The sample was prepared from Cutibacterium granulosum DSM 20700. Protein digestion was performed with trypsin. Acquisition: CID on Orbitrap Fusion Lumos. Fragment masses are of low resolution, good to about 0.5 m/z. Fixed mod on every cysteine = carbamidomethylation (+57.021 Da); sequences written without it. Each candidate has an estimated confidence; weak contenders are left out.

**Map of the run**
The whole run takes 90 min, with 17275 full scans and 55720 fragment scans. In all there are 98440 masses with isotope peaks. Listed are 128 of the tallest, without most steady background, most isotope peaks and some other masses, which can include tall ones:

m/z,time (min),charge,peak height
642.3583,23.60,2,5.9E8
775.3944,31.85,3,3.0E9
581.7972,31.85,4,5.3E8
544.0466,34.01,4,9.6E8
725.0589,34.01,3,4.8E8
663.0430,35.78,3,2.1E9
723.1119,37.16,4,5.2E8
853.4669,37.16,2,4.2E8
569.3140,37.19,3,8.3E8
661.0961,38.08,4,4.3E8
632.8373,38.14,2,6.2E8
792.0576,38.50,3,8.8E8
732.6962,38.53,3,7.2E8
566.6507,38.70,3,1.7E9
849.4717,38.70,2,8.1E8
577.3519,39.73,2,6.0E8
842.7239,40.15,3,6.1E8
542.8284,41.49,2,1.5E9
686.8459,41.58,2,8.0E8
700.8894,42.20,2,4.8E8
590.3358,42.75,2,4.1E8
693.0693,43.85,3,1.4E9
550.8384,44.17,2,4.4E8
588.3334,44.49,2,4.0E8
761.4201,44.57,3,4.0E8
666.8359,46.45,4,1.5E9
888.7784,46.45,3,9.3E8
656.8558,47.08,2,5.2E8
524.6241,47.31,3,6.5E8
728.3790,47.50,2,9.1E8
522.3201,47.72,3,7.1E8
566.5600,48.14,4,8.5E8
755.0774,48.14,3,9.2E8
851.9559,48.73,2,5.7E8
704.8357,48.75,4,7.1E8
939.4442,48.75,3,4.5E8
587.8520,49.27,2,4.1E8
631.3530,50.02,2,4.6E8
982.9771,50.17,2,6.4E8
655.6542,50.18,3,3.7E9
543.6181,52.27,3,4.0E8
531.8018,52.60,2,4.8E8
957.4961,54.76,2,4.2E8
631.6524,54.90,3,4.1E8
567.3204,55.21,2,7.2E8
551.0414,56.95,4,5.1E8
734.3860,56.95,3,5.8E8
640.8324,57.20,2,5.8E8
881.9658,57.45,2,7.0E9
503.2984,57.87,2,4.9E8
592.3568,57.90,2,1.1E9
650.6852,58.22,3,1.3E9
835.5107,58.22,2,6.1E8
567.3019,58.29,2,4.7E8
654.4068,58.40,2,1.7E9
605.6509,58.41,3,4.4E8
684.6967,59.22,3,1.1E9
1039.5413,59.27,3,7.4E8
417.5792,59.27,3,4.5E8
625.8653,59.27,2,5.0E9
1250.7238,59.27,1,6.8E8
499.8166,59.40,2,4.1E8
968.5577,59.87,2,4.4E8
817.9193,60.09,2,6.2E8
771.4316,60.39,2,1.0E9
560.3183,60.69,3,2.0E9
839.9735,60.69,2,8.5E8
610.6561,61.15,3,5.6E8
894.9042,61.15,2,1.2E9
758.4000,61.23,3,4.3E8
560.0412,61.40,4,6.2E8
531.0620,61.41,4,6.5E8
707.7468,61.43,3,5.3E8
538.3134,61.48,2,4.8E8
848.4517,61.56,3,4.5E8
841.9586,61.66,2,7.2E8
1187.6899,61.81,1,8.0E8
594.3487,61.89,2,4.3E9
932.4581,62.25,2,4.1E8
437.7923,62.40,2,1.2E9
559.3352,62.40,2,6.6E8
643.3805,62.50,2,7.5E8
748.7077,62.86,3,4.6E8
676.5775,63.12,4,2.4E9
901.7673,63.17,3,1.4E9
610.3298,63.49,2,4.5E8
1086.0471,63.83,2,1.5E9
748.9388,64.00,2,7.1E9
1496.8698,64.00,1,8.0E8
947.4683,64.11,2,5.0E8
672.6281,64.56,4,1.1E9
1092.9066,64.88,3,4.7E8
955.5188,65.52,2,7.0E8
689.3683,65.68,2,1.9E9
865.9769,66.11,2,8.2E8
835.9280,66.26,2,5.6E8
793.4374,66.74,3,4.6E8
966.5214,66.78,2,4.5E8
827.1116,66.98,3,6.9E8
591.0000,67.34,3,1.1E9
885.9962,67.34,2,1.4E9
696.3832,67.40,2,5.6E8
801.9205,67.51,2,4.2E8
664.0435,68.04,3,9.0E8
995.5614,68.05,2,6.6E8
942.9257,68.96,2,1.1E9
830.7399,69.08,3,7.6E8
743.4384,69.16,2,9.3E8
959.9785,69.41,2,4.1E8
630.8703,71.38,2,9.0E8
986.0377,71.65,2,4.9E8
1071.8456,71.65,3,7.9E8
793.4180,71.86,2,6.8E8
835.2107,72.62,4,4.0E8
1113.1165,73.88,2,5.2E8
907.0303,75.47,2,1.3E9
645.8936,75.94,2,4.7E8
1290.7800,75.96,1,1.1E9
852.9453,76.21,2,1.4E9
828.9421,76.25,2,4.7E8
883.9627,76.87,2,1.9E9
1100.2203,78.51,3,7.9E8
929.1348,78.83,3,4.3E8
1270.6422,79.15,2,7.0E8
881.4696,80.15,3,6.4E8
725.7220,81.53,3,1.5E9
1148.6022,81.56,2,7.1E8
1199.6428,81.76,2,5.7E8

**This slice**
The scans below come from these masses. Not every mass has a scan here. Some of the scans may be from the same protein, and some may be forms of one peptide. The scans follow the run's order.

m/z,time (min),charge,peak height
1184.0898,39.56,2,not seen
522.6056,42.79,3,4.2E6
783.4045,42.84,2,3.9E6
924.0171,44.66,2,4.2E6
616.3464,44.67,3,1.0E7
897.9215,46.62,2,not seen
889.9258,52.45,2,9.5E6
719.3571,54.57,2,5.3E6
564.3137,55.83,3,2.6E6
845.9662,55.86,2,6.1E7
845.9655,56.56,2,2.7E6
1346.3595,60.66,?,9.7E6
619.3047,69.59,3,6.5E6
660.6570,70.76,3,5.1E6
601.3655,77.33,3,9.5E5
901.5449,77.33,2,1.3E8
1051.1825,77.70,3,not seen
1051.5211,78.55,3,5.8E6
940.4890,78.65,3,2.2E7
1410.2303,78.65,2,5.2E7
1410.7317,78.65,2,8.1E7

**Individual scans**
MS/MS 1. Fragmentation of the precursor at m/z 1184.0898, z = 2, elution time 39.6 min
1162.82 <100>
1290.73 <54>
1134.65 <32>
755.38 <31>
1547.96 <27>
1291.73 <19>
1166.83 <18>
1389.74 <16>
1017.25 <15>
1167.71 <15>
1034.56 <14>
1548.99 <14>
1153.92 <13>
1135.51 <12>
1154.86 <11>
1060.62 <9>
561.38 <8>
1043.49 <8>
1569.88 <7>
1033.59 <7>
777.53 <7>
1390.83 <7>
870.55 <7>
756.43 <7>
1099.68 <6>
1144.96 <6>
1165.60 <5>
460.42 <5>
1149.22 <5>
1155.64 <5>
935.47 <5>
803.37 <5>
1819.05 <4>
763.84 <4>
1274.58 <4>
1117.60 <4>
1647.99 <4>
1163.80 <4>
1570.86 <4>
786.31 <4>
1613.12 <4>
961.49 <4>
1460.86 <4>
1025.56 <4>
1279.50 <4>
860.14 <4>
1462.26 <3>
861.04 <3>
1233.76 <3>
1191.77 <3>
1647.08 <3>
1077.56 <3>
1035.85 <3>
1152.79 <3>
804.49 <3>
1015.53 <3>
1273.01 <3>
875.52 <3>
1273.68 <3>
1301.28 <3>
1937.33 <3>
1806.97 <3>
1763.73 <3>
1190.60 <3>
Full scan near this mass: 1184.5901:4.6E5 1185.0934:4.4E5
Fragment assignments: no ion series assigned
Match: none found

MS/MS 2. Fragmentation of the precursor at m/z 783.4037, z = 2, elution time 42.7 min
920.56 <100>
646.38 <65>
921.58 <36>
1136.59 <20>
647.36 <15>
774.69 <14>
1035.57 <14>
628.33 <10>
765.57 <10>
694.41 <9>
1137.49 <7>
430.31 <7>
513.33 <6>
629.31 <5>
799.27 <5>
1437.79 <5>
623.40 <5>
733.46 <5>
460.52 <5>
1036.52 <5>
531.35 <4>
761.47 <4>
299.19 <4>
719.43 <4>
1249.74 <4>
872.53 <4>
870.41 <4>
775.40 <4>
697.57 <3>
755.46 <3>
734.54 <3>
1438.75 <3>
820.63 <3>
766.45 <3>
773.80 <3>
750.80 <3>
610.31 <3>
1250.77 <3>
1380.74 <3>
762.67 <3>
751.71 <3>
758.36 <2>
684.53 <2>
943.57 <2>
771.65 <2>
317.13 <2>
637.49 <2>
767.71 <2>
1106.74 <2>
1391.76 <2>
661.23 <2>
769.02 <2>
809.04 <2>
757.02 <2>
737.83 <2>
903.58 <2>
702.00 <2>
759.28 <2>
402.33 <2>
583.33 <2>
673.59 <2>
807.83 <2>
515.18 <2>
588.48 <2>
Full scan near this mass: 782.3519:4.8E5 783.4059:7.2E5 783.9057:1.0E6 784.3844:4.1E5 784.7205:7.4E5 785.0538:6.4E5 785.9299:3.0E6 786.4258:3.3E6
Fragment assignments:
| m/z | ion |
|---|---|
| 299.19 | b3-H2O |
| 317.13 | b3 |
| 402.33 | a4 |
| 430.31 | b4 |
| 513.33 | b5-H2O |
| 531.35 | b5 |
| 623.40 | y5 |
| 628.33 | b6-H2O |
| 646.38 | b6 |
| 647.36 | b6 M+1 |
| 694.41 | y6 |
| 719.43 | y13 2+ |
| 774.69 | precursor-H2O 2+ |
| 872.53 | b8 |
| 903.58 | y8-NH3 |
| 920.56 | y8 |
| 921.58 | y8 M+1 |
| 943.57 | b9 |
| 1035.57 | y9 |
| 1036.52 | y9 M+1 |
| 1136.59 | y10 |
| 1137.49 | y10 M+1 |
| 1249.74 | y11 |
| 1250.77 | y11 M+1 |
| 1380.74 | y12 |
| 1391.76 | b13 |
| 1437.79 | y13 |
| 1438.75 | y13 M+1 |
Match: KGMLTDPEAYATIR, probability 99%

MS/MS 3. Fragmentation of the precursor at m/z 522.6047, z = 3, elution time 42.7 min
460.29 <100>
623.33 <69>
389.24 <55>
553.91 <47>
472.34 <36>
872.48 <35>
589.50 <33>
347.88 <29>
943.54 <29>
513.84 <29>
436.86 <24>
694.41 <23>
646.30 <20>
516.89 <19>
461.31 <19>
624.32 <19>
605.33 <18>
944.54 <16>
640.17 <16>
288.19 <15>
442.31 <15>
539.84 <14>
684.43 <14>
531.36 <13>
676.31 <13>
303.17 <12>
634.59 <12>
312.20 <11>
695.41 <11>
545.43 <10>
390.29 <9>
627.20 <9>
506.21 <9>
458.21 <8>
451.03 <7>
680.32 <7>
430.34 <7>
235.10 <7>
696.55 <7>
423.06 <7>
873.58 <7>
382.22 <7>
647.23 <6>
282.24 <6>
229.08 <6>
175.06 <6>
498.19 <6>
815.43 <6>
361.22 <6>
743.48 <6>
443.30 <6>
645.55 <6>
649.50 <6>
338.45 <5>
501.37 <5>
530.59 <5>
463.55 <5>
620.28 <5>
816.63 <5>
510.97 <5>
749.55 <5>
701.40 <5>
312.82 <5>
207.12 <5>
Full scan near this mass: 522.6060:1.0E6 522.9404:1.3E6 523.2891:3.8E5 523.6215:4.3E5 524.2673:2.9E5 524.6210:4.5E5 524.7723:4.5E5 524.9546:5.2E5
Same neutral mass as scan 2, at another charge and at about the same time. The peaks in common include that scan's b4, b5, b6, b8, b9, y5 and y6.
Fragment assignments:
| m/z | ion |
|---|---|
| 175.06 | y1 |
| 288.19 | y2 |
| 312.20 | y5 2+ |
| 347.88 | y6 2+ |
| 389.24 | y3 |
| 390.29 | y3 M+1 |
| 430.34 | b4 |
| 436.86 | b8 2+ |
| 442.31 | y4-H2O |
| 460.29 | y4 |
| 461.31 | y4 M+1 |
| 472.34 | b9 2+ |
| 516.89 | precursor-H2O 3+ |
| 531.36 | b5 |
| 553.91 | b10 2+ |
| 589.50 | b11 2+ |
| 605.33 | y5-H2O |
| 623.33 | y5 |
| 624.32 | y5 M+1 |
| 640.17 | b12 2+ |
| 646.30 | b6 |
| 647.23 | b6 M+1 |
| 676.31 | y6-H2O |
| 694.41 | y6 |
| 695.41 | y6 M+1 |
| 743.48 | b7 |
| 872.48 | b8 |
| 873.58 | b8 M+1 |
| 943.54 | b9 |
| 944.54 | b9 M+1 |
Match: KGMLTDPEAYATIR, probability 99%

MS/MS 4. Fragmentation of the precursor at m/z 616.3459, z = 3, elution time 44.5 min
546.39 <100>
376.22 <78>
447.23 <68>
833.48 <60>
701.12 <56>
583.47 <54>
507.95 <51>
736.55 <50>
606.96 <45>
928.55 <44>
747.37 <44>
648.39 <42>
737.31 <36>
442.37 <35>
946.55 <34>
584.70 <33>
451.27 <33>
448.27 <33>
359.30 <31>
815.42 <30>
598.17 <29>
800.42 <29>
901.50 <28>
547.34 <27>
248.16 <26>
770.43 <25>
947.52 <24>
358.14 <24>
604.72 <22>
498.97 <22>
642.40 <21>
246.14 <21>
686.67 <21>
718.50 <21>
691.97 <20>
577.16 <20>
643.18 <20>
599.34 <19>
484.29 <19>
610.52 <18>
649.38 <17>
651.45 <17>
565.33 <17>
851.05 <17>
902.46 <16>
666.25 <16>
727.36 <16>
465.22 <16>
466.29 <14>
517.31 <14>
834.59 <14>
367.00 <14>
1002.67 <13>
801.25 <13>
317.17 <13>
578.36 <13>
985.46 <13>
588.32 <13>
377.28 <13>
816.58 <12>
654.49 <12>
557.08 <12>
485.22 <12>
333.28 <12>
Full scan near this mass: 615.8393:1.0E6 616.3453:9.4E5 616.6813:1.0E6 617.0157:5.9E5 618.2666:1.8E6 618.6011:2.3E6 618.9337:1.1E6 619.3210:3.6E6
Fragment assignments:
| m/z | ion |
|---|---|
| 248.16 | y2 |
| 376.22 | y3 |
| 377.28 | y3 M+1 |
| 442.37 | b9-H2O 2+ |
| 447.23 | y4 |
| 451.27 | b9 2+ |
| 498.97 | b10-H2O 2+ |
| 507.95 | b10 2+ |
| 546.39 | y5 |
| 547.34 | y5 M+1 |
| 565.33 | b11 2+ |
| 606.96 | b12-H2O 2+ |
| 610.52 | precursor-H2O 3+ |
| 642.40 | b13-H2O 2+ |
| 691.97 | b14-H2O 2+ |
| 701.12 | b14 2+ |
| 718.50 | y7 |
| 727.36 | b15-H2O 2+ |
| 736.55 | b15 2+ |
| 770.43 | b8-H2O |
| 800.42 | b16 2+ |
| 815.42 | y8-H2O |
| 816.58 | y8-H2O M+1 |
| 833.48 | y8 |
| 834.59 | y8 M+1 |
| 851.05 | b17 2+ |
| 901.50 | b9 |
| 902.46 | b9 M+1 |
| 946.55 | y9 |
| 947.52 | y9 M+1 |
Match: RTLSAGTTLLDTAVAQTK, probability 90%

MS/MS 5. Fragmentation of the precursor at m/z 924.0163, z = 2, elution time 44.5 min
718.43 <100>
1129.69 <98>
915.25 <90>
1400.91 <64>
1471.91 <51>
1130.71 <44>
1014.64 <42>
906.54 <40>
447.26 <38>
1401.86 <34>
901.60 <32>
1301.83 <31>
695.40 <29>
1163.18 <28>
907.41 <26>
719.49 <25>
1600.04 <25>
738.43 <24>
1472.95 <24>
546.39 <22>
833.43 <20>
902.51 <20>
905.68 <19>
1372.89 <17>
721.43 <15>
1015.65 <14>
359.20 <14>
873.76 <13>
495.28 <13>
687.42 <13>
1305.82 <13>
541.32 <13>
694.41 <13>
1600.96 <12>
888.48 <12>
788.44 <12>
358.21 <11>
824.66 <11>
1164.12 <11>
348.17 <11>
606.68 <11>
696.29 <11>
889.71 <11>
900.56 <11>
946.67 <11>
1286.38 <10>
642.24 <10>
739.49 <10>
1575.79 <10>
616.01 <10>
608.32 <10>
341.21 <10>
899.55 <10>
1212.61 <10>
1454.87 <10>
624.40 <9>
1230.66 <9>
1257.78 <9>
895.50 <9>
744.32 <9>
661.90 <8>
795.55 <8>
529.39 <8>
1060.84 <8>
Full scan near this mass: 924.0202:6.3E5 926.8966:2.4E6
The same neutral mass as scan 4, in a different charge state and at about the same time. The peaks in common include that scan's b9, y4, y5, y7, y8 and y9.
Fragment assignments:
| m/z | ion |
|---|---|
| 447.26 | y4 |
| 529.39 | b5 |
| 546.39 | y5 |
| 616.01 | b12 2+ |
| 687.42 | b7 |
| 695.40 | y14 2+ |
| 718.43 | y7 |
| 719.49 | y7 M+1 |
| 788.44 | b8 |
| 795.55 | y16 2+ |
| 833.43 | y8 |
| 901.60 | b9 |
| 902.51 | b9 M+1 |
| 915.25 | precursor-H2O 2+ |
| 946.67 | y9 |
| 1014.64 | b10 |
| 1015.65 | b10 M+1 |
| 1129.69 | b11 |
| 1130.71 | b11 M+1 |
| 1230.66 | b12 |
| 1301.83 | b13 |
| 1372.89 | a14 or y14-NH3 |
| 1400.91 | b14 |
| 1401.86 | b14 M+1 |
| 1454.87 | b15-NH3 |
| 1471.91 | b15 |
| 1472.95 | b15 M+1 |
| 1600.04 | b16 |
| 1600.96 | b16 M+1 |
Match: RTLSAGTTLLDTAVAQTK, probability 99%

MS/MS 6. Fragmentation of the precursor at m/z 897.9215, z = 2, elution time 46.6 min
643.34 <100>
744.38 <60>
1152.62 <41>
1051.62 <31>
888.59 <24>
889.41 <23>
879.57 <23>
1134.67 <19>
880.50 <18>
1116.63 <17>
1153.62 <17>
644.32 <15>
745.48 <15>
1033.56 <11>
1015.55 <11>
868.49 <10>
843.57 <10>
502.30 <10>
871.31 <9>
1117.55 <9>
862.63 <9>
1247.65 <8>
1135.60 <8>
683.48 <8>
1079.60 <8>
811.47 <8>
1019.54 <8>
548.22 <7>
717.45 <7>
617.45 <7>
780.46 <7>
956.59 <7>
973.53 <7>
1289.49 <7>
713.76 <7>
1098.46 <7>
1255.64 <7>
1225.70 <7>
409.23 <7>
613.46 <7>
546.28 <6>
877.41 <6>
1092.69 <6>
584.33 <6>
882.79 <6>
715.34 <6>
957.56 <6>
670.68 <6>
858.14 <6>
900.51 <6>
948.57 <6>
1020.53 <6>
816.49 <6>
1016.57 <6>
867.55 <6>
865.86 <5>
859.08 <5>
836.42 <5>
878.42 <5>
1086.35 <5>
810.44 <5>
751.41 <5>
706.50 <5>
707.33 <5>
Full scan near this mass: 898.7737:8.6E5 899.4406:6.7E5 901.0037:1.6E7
Fragment assignments:
| m/z | ion |
|---|---|
| 546.28 | y5 |
| 548.22 | b5 |
| 643.34 | y6 |
| 644.32 | y6 M+1 |
| 744.38 | y7 |
| 745.48 | y7 M+1 |
| 780.46 | b7 |
| 843.57 | y8 |
| 877.41 | b8-H2O |
| 900.51 | y9 |
| 1015.55 | y10 |
| 1016.57 | y10 M+1 |
| 1033.56 | b10-H2O |
| 1051.62 | b10 |
| 1116.63 | y11 |
| 1117.55 | y11 M+1 |
| 1134.67 | b11-H2O |
| 1135.60 | b11-H2O M+1 |
| 1152.62 | b11 |
| 1153.62 | b11 M+1 |
| 1247.65 | y12 |
Match: SSLM(+15.99)LMTDGVTPGNEAR, probability 90%; or SSLMLM(+15.99)TDGVTPGNEAR, probability 10%
Localization is not certain.

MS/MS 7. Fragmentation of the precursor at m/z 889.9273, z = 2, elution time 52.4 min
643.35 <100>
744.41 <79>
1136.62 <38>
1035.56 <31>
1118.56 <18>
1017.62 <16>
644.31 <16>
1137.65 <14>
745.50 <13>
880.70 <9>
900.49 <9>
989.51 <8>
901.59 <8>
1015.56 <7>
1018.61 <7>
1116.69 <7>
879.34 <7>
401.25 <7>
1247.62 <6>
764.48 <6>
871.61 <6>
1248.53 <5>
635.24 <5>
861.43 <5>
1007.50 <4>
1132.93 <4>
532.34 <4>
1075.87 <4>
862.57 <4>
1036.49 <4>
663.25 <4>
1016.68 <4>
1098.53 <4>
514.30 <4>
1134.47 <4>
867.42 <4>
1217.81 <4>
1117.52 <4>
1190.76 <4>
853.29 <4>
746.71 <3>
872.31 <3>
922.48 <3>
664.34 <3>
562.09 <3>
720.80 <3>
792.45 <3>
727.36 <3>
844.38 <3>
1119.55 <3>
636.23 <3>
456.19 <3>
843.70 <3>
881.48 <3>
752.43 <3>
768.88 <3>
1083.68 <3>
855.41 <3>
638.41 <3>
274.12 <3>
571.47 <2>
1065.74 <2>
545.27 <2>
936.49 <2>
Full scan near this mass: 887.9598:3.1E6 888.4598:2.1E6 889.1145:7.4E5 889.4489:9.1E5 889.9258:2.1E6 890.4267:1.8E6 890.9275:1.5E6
Relative to scan 6, the neutral mass is about 15.99 Da lighter. The peaks in common include scan 6's y6, y7, y9, y10, y11 and y12. Moved by the same mass: scan 6's b5 to 532.34, b7 to 764.48, b10 to 1035.56, b11 to 1136.62.
Fragment assignments:
| m/z | ion |
|---|---|
| 401.25 | b4-H2O |
| 514.30 | b5-H2O |
| 532.34 | b5 |
| 643.35 | y6 |
| 644.31 | y6 M+1 |
| 727.36 | y7-NH3 |
| 744.41 | y7 |
| 745.50 | y7 M+1 |
| 764.48 | b7 |
| 861.43 | b8-H2O |
| 880.70 | precursor-H2O 2+ |
| 900.49 | y9 |
| 936.49 | b9 |
| 1007.50 | a10 |
| 1015.56 | y10 |
| 1016.68 | y10 M+1 |
| 1017.62 | b10-H2O |
| 1018.61 | b10-H2O M+1 |
| 1035.56 | b10 |
| 1036.49 | b10 M+1 |
| 1098.53 | y11-H2O |
| 1116.69 | y11 |
| 1117.52 | y11 M+1 |
| 1118.56 | b11-H2O |
| 1119.55 | b11-H2O M+1 |
| 1136.62 | b11 |
| 1137.65 | b11 M+1 |
| 1247.62 | y12 |
| 1248.53 | y12 M+1 |
Match: SSLMLMTDGVTPGNEAR, probability 99%

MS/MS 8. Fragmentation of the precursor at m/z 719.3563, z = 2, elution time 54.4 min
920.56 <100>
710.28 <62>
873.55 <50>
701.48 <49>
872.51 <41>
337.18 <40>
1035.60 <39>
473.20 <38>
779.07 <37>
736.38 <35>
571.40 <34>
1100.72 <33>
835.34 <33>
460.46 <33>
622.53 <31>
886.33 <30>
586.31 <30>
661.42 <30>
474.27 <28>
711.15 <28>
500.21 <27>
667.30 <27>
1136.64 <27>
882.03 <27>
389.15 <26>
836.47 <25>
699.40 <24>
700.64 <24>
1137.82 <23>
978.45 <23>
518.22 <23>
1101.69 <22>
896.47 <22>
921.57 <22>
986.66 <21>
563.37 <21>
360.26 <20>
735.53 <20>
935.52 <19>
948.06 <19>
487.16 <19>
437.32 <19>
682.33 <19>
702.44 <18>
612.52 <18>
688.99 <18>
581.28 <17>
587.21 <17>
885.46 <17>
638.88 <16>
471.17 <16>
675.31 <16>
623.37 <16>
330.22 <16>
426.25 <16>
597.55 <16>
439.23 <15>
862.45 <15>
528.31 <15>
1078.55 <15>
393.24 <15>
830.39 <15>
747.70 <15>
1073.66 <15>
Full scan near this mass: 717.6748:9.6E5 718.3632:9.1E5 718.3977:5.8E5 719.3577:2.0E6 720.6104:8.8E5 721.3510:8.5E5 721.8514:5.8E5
Against scan 3, this peptide measures about 128.09 Da lighter. Shared peaks include scan 3's y4 and y5. Moved by the same mass: scan 3's b6 to 518.22 (b5 here).
Fragment assignments:
| m/z | ion |
|---|---|
| 460.46 | y4 |
| 500.21 | b5-H2O |
| 518.22 | b5 |
| 623.37 | y5 |
| 710.28 | precursor-H2O 2+ |
| 920.56 | y8 |
| 921.57 | y8 M+1 |
| 978.45 | b9 |
| 1035.60 | y9 |
| 1136.64 | y10 |
| 1137.82 | y10 M+1 |
Match: GMLTDPEAYATIR, probability 99%

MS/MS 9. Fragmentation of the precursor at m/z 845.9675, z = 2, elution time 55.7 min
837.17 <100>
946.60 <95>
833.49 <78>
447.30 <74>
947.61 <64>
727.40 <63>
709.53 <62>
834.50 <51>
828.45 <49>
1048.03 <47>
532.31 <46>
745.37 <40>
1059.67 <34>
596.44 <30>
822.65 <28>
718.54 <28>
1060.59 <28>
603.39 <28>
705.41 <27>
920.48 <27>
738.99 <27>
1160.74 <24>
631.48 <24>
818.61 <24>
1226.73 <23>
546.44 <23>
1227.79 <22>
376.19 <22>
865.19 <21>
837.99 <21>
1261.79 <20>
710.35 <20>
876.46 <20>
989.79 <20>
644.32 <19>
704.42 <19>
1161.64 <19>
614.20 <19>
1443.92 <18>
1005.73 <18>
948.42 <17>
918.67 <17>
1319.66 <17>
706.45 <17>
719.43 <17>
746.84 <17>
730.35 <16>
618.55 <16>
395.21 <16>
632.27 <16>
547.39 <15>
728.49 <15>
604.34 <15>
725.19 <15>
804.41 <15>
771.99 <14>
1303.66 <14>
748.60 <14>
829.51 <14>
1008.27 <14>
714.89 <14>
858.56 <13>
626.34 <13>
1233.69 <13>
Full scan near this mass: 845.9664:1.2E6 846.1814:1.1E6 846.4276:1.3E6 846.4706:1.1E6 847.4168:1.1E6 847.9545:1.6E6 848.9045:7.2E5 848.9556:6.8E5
Compared with scan 4, the neutral mass is about 156.10 Da lighter. Recurring here: scan 4's y3, y4, y5, y7, y8 and y9. Moved by the same mass: scan 4's b9 to 745.37 (b8 here).
Fragment assignments:
| m/z | ion |
|---|---|
| 376.19 | y3 |
| 447.30 | y4 |
| 546.44 | y5 |
| 631.48 | y12 2+ |
| 718.54 | y7 |
| 719.43 | y7 M+1 |
| 727.40 | b8-H2O |
| 728.49 | b8-H2O M+1 |
| 738.99 | y15 2+ |
| 745.37 | b8 |
| 833.49 | y8 |
| 834.50 | y8 M+1 |
| 837.17 | precursor-H2O 2+ |
| 858.56 | b9 |
| 946.60 | y9 |
| 947.61 | y9 M+1 |
| 1059.67 | y10 |
| 1060.59 | y10 M+1 |
| 1160.74 | y11 |
| 1161.64 | y11 M+1 |
| 1226.73 | b13-H2O |
| 1227.79 | b13-H2O M+1 |
| 1261.79 | y12 |
| 1443.92 | b15 |
Match: TLSAGTTLLDTAVAQTK, probability 99%

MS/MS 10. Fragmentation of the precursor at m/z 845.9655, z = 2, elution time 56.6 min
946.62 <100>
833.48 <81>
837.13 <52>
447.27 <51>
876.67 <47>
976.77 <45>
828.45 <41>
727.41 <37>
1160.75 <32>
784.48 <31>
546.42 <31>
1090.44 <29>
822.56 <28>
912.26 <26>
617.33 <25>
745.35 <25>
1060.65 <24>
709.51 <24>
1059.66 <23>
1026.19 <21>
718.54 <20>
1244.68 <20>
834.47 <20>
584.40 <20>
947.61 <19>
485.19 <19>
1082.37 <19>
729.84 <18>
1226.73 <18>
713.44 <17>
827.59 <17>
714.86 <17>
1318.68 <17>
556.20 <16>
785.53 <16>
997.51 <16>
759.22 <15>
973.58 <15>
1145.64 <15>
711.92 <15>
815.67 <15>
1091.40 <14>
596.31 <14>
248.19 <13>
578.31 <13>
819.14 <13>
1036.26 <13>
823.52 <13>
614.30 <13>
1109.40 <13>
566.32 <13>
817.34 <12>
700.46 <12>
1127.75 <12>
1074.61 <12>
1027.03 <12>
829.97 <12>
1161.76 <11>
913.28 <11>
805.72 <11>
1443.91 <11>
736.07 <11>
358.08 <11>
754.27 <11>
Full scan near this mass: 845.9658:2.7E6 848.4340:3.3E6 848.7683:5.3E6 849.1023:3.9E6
The same precursor as scan 9. Recurring here: scan 9's b15, y4, y5, y7, y8, y9, y10 and y11.
Fragment assignments:
| m/z | ion |
|---|---|
| 248.19 | y2 |
| 447.27 | y4 |
| 546.42 | y5 |
| 614.30 | b7-H2O |
| 617.33 | y6 |
| 700.46 | y7-H2O |
| 718.54 | y7 |
| 727.41 | b8-H2O |
| 745.35 | b8 |
| 833.48 | y8 |
| 834.47 | y8 M+1 |
| 837.13 | precursor-H2O 2+ |
| 946.62 | y9 |
| 947.61 | y9 M+1 |
| 973.58 | b10 |
| 1059.66 | y10 |
| 1074.61 | b11 |
| 1127.75 | b12-H2O |
| 1145.64 | b12 |
| 1160.75 | y11 |
| 1161.76 | y11 M+1 |
| 1226.73 | b13-H2O |
| 1244.68 | b13 |
| 1318.68 | y13 |
| 1443.91 | b15 |
Match: TLSAGTTLLDTAVAQTK, probability 99%

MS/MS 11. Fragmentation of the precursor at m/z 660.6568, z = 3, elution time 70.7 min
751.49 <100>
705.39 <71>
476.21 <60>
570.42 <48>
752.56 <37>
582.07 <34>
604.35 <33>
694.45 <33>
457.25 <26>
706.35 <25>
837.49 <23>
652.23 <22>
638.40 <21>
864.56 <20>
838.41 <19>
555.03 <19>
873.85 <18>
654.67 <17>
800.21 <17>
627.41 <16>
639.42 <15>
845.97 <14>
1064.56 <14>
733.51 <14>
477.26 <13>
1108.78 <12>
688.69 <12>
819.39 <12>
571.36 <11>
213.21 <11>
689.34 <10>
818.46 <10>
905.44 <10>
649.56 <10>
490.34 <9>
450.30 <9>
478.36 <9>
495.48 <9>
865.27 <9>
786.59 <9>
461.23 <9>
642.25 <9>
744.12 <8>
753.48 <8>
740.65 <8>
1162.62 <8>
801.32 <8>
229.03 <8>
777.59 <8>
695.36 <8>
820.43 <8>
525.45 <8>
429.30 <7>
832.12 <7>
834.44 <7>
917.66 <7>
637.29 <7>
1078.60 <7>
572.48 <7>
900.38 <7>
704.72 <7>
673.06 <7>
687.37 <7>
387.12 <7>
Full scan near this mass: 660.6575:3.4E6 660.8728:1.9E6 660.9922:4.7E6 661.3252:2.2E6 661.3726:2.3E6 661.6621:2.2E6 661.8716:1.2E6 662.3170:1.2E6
Fragment assignments:
| m/z | ion |
|---|---|
| 229.03 | b2 |
| 476.21 | y3 |
| 477.26 | y3 M+1 |
| 582.07 | b10 2+ |
| 604.35 | y4 |
| 638.40 | b11 2+ |
| 687.37 | y5-H2O |
| 705.39 | y5 |
| 706.35 | y5 M+1 |
| 744.12 | b13-H2O 2+ |
| 818.46 | y6 |
| 819.39 | b7-H2O |
| 837.49 | b7 |
| 845.97 | b14 2+ |
| 900.38 | y7-NH3 |
| 917.66 | y7 |
| 1162.62 | b10 |
Match: DLMKDSFPEVLTQWDR, probability 99%

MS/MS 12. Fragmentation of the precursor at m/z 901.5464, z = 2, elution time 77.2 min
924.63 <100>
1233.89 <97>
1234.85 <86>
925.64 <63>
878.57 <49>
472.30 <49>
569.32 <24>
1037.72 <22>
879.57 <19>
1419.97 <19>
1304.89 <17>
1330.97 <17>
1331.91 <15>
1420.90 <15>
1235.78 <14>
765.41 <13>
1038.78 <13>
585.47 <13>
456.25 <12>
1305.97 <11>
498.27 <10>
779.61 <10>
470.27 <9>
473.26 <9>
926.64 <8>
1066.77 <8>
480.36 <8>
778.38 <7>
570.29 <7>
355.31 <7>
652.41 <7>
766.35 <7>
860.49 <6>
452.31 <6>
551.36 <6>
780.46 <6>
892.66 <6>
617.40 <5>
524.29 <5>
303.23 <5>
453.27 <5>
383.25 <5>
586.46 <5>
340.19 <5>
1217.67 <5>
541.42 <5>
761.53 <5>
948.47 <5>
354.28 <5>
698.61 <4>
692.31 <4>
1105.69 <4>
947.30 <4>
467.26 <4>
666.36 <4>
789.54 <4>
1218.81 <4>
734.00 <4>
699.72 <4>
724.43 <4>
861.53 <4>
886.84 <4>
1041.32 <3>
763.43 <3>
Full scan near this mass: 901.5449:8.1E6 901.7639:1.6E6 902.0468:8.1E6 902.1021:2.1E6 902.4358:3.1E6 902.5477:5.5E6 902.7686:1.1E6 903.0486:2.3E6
Fragment assignments:
| m/z | ion |
|---|---|
| 355.31 | a4 |
| 383.25 | b4 |
| 470.27 | a5 |
| 472.30 | y4 |
| 473.26 | y4 M+1 |
| 480.36 | b5-H2O |
| 498.27 | b5 |
| 541.42 | a6 |
| 551.36 | b6-H2O |
| 569.32 | b6 |
| 570.29 | b6 M+1 |
| 585.47 | y5 |
| 586.46 | y5 M+1 |
| 666.36 | b7 |
| 698.61 | y6 |
| 765.41 | b8 |
| 766.35 | b8 M+1 |
| 779.61 | y15-H2O 2+ |
| 860.49 | b9-H2O |
| 861.53 | b9-H2O M+1 |
| 878.57 | b9 |
| 879.57 | b9 M+1 |
| 892.66 | precursor-H2O 2+ |
| 924.63 | y8 |
| 925.64 | y8 M+1 |
| 1037.72 | y9 |
| 1038.78 | y9 M+1 |
| 1217.67 | b12 |
| 1218.81 | b12 M+1 |
| 1233.89 | y11 |
| 1234.85 | y11 M+1 |
| 1304.89 | y12 |
| 1305.97 | y12 M+1 |
| 1330.97 | b13 |
| 1331.91 | b13 M+1 |
| 1419.97 | y13 |
| 1420.90 | y13 M+1 |
Match: LLGVDAPVLPELLPISR, probability 99%

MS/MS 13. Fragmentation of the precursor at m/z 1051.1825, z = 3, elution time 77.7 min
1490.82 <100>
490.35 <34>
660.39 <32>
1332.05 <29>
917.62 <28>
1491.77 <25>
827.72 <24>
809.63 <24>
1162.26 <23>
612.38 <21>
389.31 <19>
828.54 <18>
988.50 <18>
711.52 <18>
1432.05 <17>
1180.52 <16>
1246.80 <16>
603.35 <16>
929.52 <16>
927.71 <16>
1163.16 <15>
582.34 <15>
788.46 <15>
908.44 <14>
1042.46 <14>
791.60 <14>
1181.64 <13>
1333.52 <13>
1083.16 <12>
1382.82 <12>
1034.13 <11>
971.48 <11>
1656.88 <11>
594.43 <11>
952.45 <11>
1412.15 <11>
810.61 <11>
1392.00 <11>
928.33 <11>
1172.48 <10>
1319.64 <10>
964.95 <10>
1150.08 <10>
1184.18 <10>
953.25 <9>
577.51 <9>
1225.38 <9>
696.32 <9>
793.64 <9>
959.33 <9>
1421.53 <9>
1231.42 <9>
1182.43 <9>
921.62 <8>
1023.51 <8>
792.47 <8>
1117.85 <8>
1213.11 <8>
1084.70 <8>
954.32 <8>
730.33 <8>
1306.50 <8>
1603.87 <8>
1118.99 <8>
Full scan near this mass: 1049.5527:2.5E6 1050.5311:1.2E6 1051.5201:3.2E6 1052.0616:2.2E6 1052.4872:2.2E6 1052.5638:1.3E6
Fragment assignments:
| m/z | ion |
|---|---|
| 389.31 | y3 |
| 490.35 | y4 |
| 603.35 | y5 |
| 660.39 | y6 |
| 788.46 | y7 |
| 971.48 | y9-NH3 |
| 988.50 | y9 |
| 1180.52 | b10 |
| 1181.64 | b10 M+1 |
| 1246.80 | b22 2+ |
| 1319.64 | y12 |
| 1432.05 | b26 2+ |
Match: AFQLHDTYGFPIDLTLEMAAEQGLTVDR, probability 90%

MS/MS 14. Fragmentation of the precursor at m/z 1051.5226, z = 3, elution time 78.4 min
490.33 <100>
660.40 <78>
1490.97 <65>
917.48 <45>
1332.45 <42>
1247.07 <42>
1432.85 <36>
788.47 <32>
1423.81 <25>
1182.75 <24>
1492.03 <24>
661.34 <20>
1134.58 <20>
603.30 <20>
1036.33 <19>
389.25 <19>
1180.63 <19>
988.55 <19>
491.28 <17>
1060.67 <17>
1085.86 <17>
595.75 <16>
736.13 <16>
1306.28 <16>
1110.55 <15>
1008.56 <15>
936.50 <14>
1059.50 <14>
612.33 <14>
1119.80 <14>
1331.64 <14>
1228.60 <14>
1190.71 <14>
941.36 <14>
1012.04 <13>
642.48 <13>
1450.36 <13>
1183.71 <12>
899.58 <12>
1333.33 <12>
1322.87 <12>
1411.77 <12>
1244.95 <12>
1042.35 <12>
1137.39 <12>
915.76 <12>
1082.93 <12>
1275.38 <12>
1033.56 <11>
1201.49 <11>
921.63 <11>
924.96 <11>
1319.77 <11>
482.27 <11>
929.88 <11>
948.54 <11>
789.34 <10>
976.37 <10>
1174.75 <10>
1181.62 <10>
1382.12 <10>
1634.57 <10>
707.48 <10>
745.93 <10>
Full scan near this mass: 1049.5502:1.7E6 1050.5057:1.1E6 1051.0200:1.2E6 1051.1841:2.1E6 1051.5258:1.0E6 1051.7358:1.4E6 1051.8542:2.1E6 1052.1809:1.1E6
Fragment assignments:
| m/z | ion |
|---|---|
| 389.25 | y3 |
| 490.33 | y4 |
| 491.28 | y4 M+1 |
| 603.30 | y5 |
| 660.40 | y6 |
| 661.34 | y6 M+1 |
| 788.47 | y7 |
| 789.34 | y7 M+1 |
| 917.48 | y8 |
| 948.54 | a8 |
| 976.37 | b8 |
| 988.55 | y9 |
| 1033.56 | b9 |
| 1059.50 | y10 |
| 1180.63 | b10 |
| 1181.62 | b10 M+1 |
| 1182.75 | b21 2+ |
| 1190.71 | y11 |
| 1247.07 | b22 2+ |
| 1275.38 | b23 2+ |
| 1319.77 | y12 |
| 1322.87 | b24-H2O 2+ |
| 1331.64 | b24 2+ |
| 1382.12 | b25 2+ |
| 1432.85 | y13 |
Match: AFQLHDTYGFPIDLTLEMAAEQGLTVDR selected as M+1, probability 99%

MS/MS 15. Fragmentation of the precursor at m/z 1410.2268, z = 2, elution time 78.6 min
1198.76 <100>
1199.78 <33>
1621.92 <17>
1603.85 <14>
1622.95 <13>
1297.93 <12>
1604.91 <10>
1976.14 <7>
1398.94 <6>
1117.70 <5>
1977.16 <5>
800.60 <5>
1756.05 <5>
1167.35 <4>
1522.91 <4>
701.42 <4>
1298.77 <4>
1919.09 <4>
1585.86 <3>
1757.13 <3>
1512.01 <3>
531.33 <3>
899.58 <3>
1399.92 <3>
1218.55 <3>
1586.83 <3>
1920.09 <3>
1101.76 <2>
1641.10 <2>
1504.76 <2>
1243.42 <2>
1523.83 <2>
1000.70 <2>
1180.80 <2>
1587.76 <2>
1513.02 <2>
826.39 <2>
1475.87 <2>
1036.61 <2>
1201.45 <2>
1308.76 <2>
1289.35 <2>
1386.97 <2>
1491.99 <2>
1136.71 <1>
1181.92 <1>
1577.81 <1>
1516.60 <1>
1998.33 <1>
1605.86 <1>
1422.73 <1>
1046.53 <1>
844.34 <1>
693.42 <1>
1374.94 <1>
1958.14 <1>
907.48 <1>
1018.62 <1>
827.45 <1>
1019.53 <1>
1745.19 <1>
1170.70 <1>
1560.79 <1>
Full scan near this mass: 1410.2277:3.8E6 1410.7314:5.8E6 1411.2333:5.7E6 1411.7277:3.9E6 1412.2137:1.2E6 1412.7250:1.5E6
Fragment assignments:
| m/z | ion |
|---|---|
| 531.33 | y5 |
| 701.42 | y7 |
| 800.60 | y8 |
| 899.58 | y9 |
| 1000.70 | y10 |
| 1101.76 | y11 |
| 1167.35 | y22 2+ |
| 1198.76 | y12 |
| 1199.78 | y12 M+1 |
| 1297.93 | y13 |
| 1298.77 | y13 M+1 |
| 1398.94 | y14 |
| 1399.92 | y14 M+1 |
| 1504.76 | b14-H2O |
| 1512.01 | y15 |
| 1513.02 | y15 M+1 |
| 1522.91 | b14 |
| 1523.83 | b14 M+1 |
| 1603.85 | b15-H2O |
| 1604.91 | b15-H2O M+1 |
| 1621.92 | b15 |
| 1622.95 | b15 M+1 |
| 1641.10 | y16 |
| 1756.05 | y17 |
| 1757.13 | y17 M+1 |
| 1919.09 | y18 |
| 1920.09 | y18 M+1 |
| 1958.14 | y19-H2O |
| 1976.14 | y19 |
| 1977.16 | y19 M+1 |
Match: AQGETPFLGYDELTVPTTVVGIIADGR, probability 99%

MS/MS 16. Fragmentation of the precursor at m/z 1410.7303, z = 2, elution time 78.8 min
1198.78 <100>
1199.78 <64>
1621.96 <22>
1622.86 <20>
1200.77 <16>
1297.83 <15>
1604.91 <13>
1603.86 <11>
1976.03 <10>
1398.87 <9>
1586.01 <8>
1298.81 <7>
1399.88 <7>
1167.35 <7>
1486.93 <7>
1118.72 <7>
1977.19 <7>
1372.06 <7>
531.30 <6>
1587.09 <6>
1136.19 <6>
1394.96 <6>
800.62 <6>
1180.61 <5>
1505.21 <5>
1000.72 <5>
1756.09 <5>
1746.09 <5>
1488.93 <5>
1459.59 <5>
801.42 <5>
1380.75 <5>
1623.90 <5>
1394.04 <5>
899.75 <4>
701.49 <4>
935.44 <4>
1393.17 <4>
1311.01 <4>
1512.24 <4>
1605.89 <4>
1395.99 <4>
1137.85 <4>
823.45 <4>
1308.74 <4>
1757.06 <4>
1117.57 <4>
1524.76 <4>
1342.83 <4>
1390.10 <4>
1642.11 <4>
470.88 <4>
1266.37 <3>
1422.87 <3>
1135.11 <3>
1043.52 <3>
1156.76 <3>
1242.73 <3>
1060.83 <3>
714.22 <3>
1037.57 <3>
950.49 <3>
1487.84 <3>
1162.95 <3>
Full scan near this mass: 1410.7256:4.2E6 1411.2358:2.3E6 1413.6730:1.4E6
Fragment assignments:
| m/z | ion |
|---|---|
| 531.30 | y5 |
| 701.49 | y7 |
| 800.62 | y8 |
| 899.75 | y9 |
| 1000.72 | y10 |
| 1118.72 | y21 2+ |
| 1167.35 | y22 2+ |
| 1198.78 | y12 |
| 1199.78 | y12 M+1 |
| 1297.83 | y13 |
| 1298.81 | y13 M+1 |
| 1308.74 | b12 |
| 1380.75 | y14-H2O |
| 1398.87 | y14 |
| 1399.88 | y14 M+1 |
| 1603.86 | b15-H2O |
| 1604.91 | b15-NH3 |
| 1605.89 | b15-NH3 M+1 |
| 1621.96 | b15 |
| 1622.86 | b15 M+1 |
| 1756.09 | y17 |
| 1757.06 | y17 M+1 |
| 1976.03 | y19 |
| 1977.19 | y19 M+1 |
Match: AQGETPFLGYDELTVPTTVVGIIADGR selected as M+1, probability 95%

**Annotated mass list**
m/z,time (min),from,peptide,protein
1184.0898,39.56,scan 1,no label,-
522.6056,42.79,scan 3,KGMLTDPEAYATIR,alaS
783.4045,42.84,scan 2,KGMLTDPEAYATIR,alaS
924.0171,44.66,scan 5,RTLSAGTTLLDTAVAQTK,alaS
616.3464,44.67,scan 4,RTLSAGTTLLDTAVAQTK,alaS
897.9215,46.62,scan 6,SSLM(+15.99)LMTDGVTPGNEAR (site uncertain),alaS
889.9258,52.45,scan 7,SSLMLMTDGVTPGNEAR,alaS
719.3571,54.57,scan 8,GMLTDPEAYATIR,alaS
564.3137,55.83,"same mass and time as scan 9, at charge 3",TLSAGTTLLDTAVAQTK,alaS
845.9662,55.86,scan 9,TLSAGTTLLDTAVAQTK,alaS
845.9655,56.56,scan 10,TLSAGTTLLDTAVAQTK,alaS
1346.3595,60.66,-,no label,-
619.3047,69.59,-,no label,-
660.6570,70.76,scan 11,DLMKDSFPEVLTQWDR,alaS
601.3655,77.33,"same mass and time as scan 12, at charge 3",LLGVDAPVLPELLPISR,alaS
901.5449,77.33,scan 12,LLGVDAPVLPELLPISR,alaS
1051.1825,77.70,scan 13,AFQLHDTYGFPIDLTLEMAAEQGLTVDR,alaS
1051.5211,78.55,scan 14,AFQLHDTYGFPIDLTLEMAAEQGLTVDR selected as M+1,alaS
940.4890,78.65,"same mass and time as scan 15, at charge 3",AQGETPFLGYDELTVPTTVVGIIADGR,alaS
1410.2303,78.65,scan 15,AQGETPFLGYDELTVPTTVVGIIADGR,alaS
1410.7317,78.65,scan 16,AQGETPFLGYDELTVPTTVVGIIADGR selected as M+1,alaS

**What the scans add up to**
- Scans 2, 3, 4, 5, 6, 7, 8, 9, 10, 11, 12, 13, 14, 15 and 16: 9 peptides of Alanine--tRNA ligase (alaS, A0A9X5LU49). These scans cover residues 295-311, 328-360, 374-391, 403-430 and 452-492 of its 892 residues.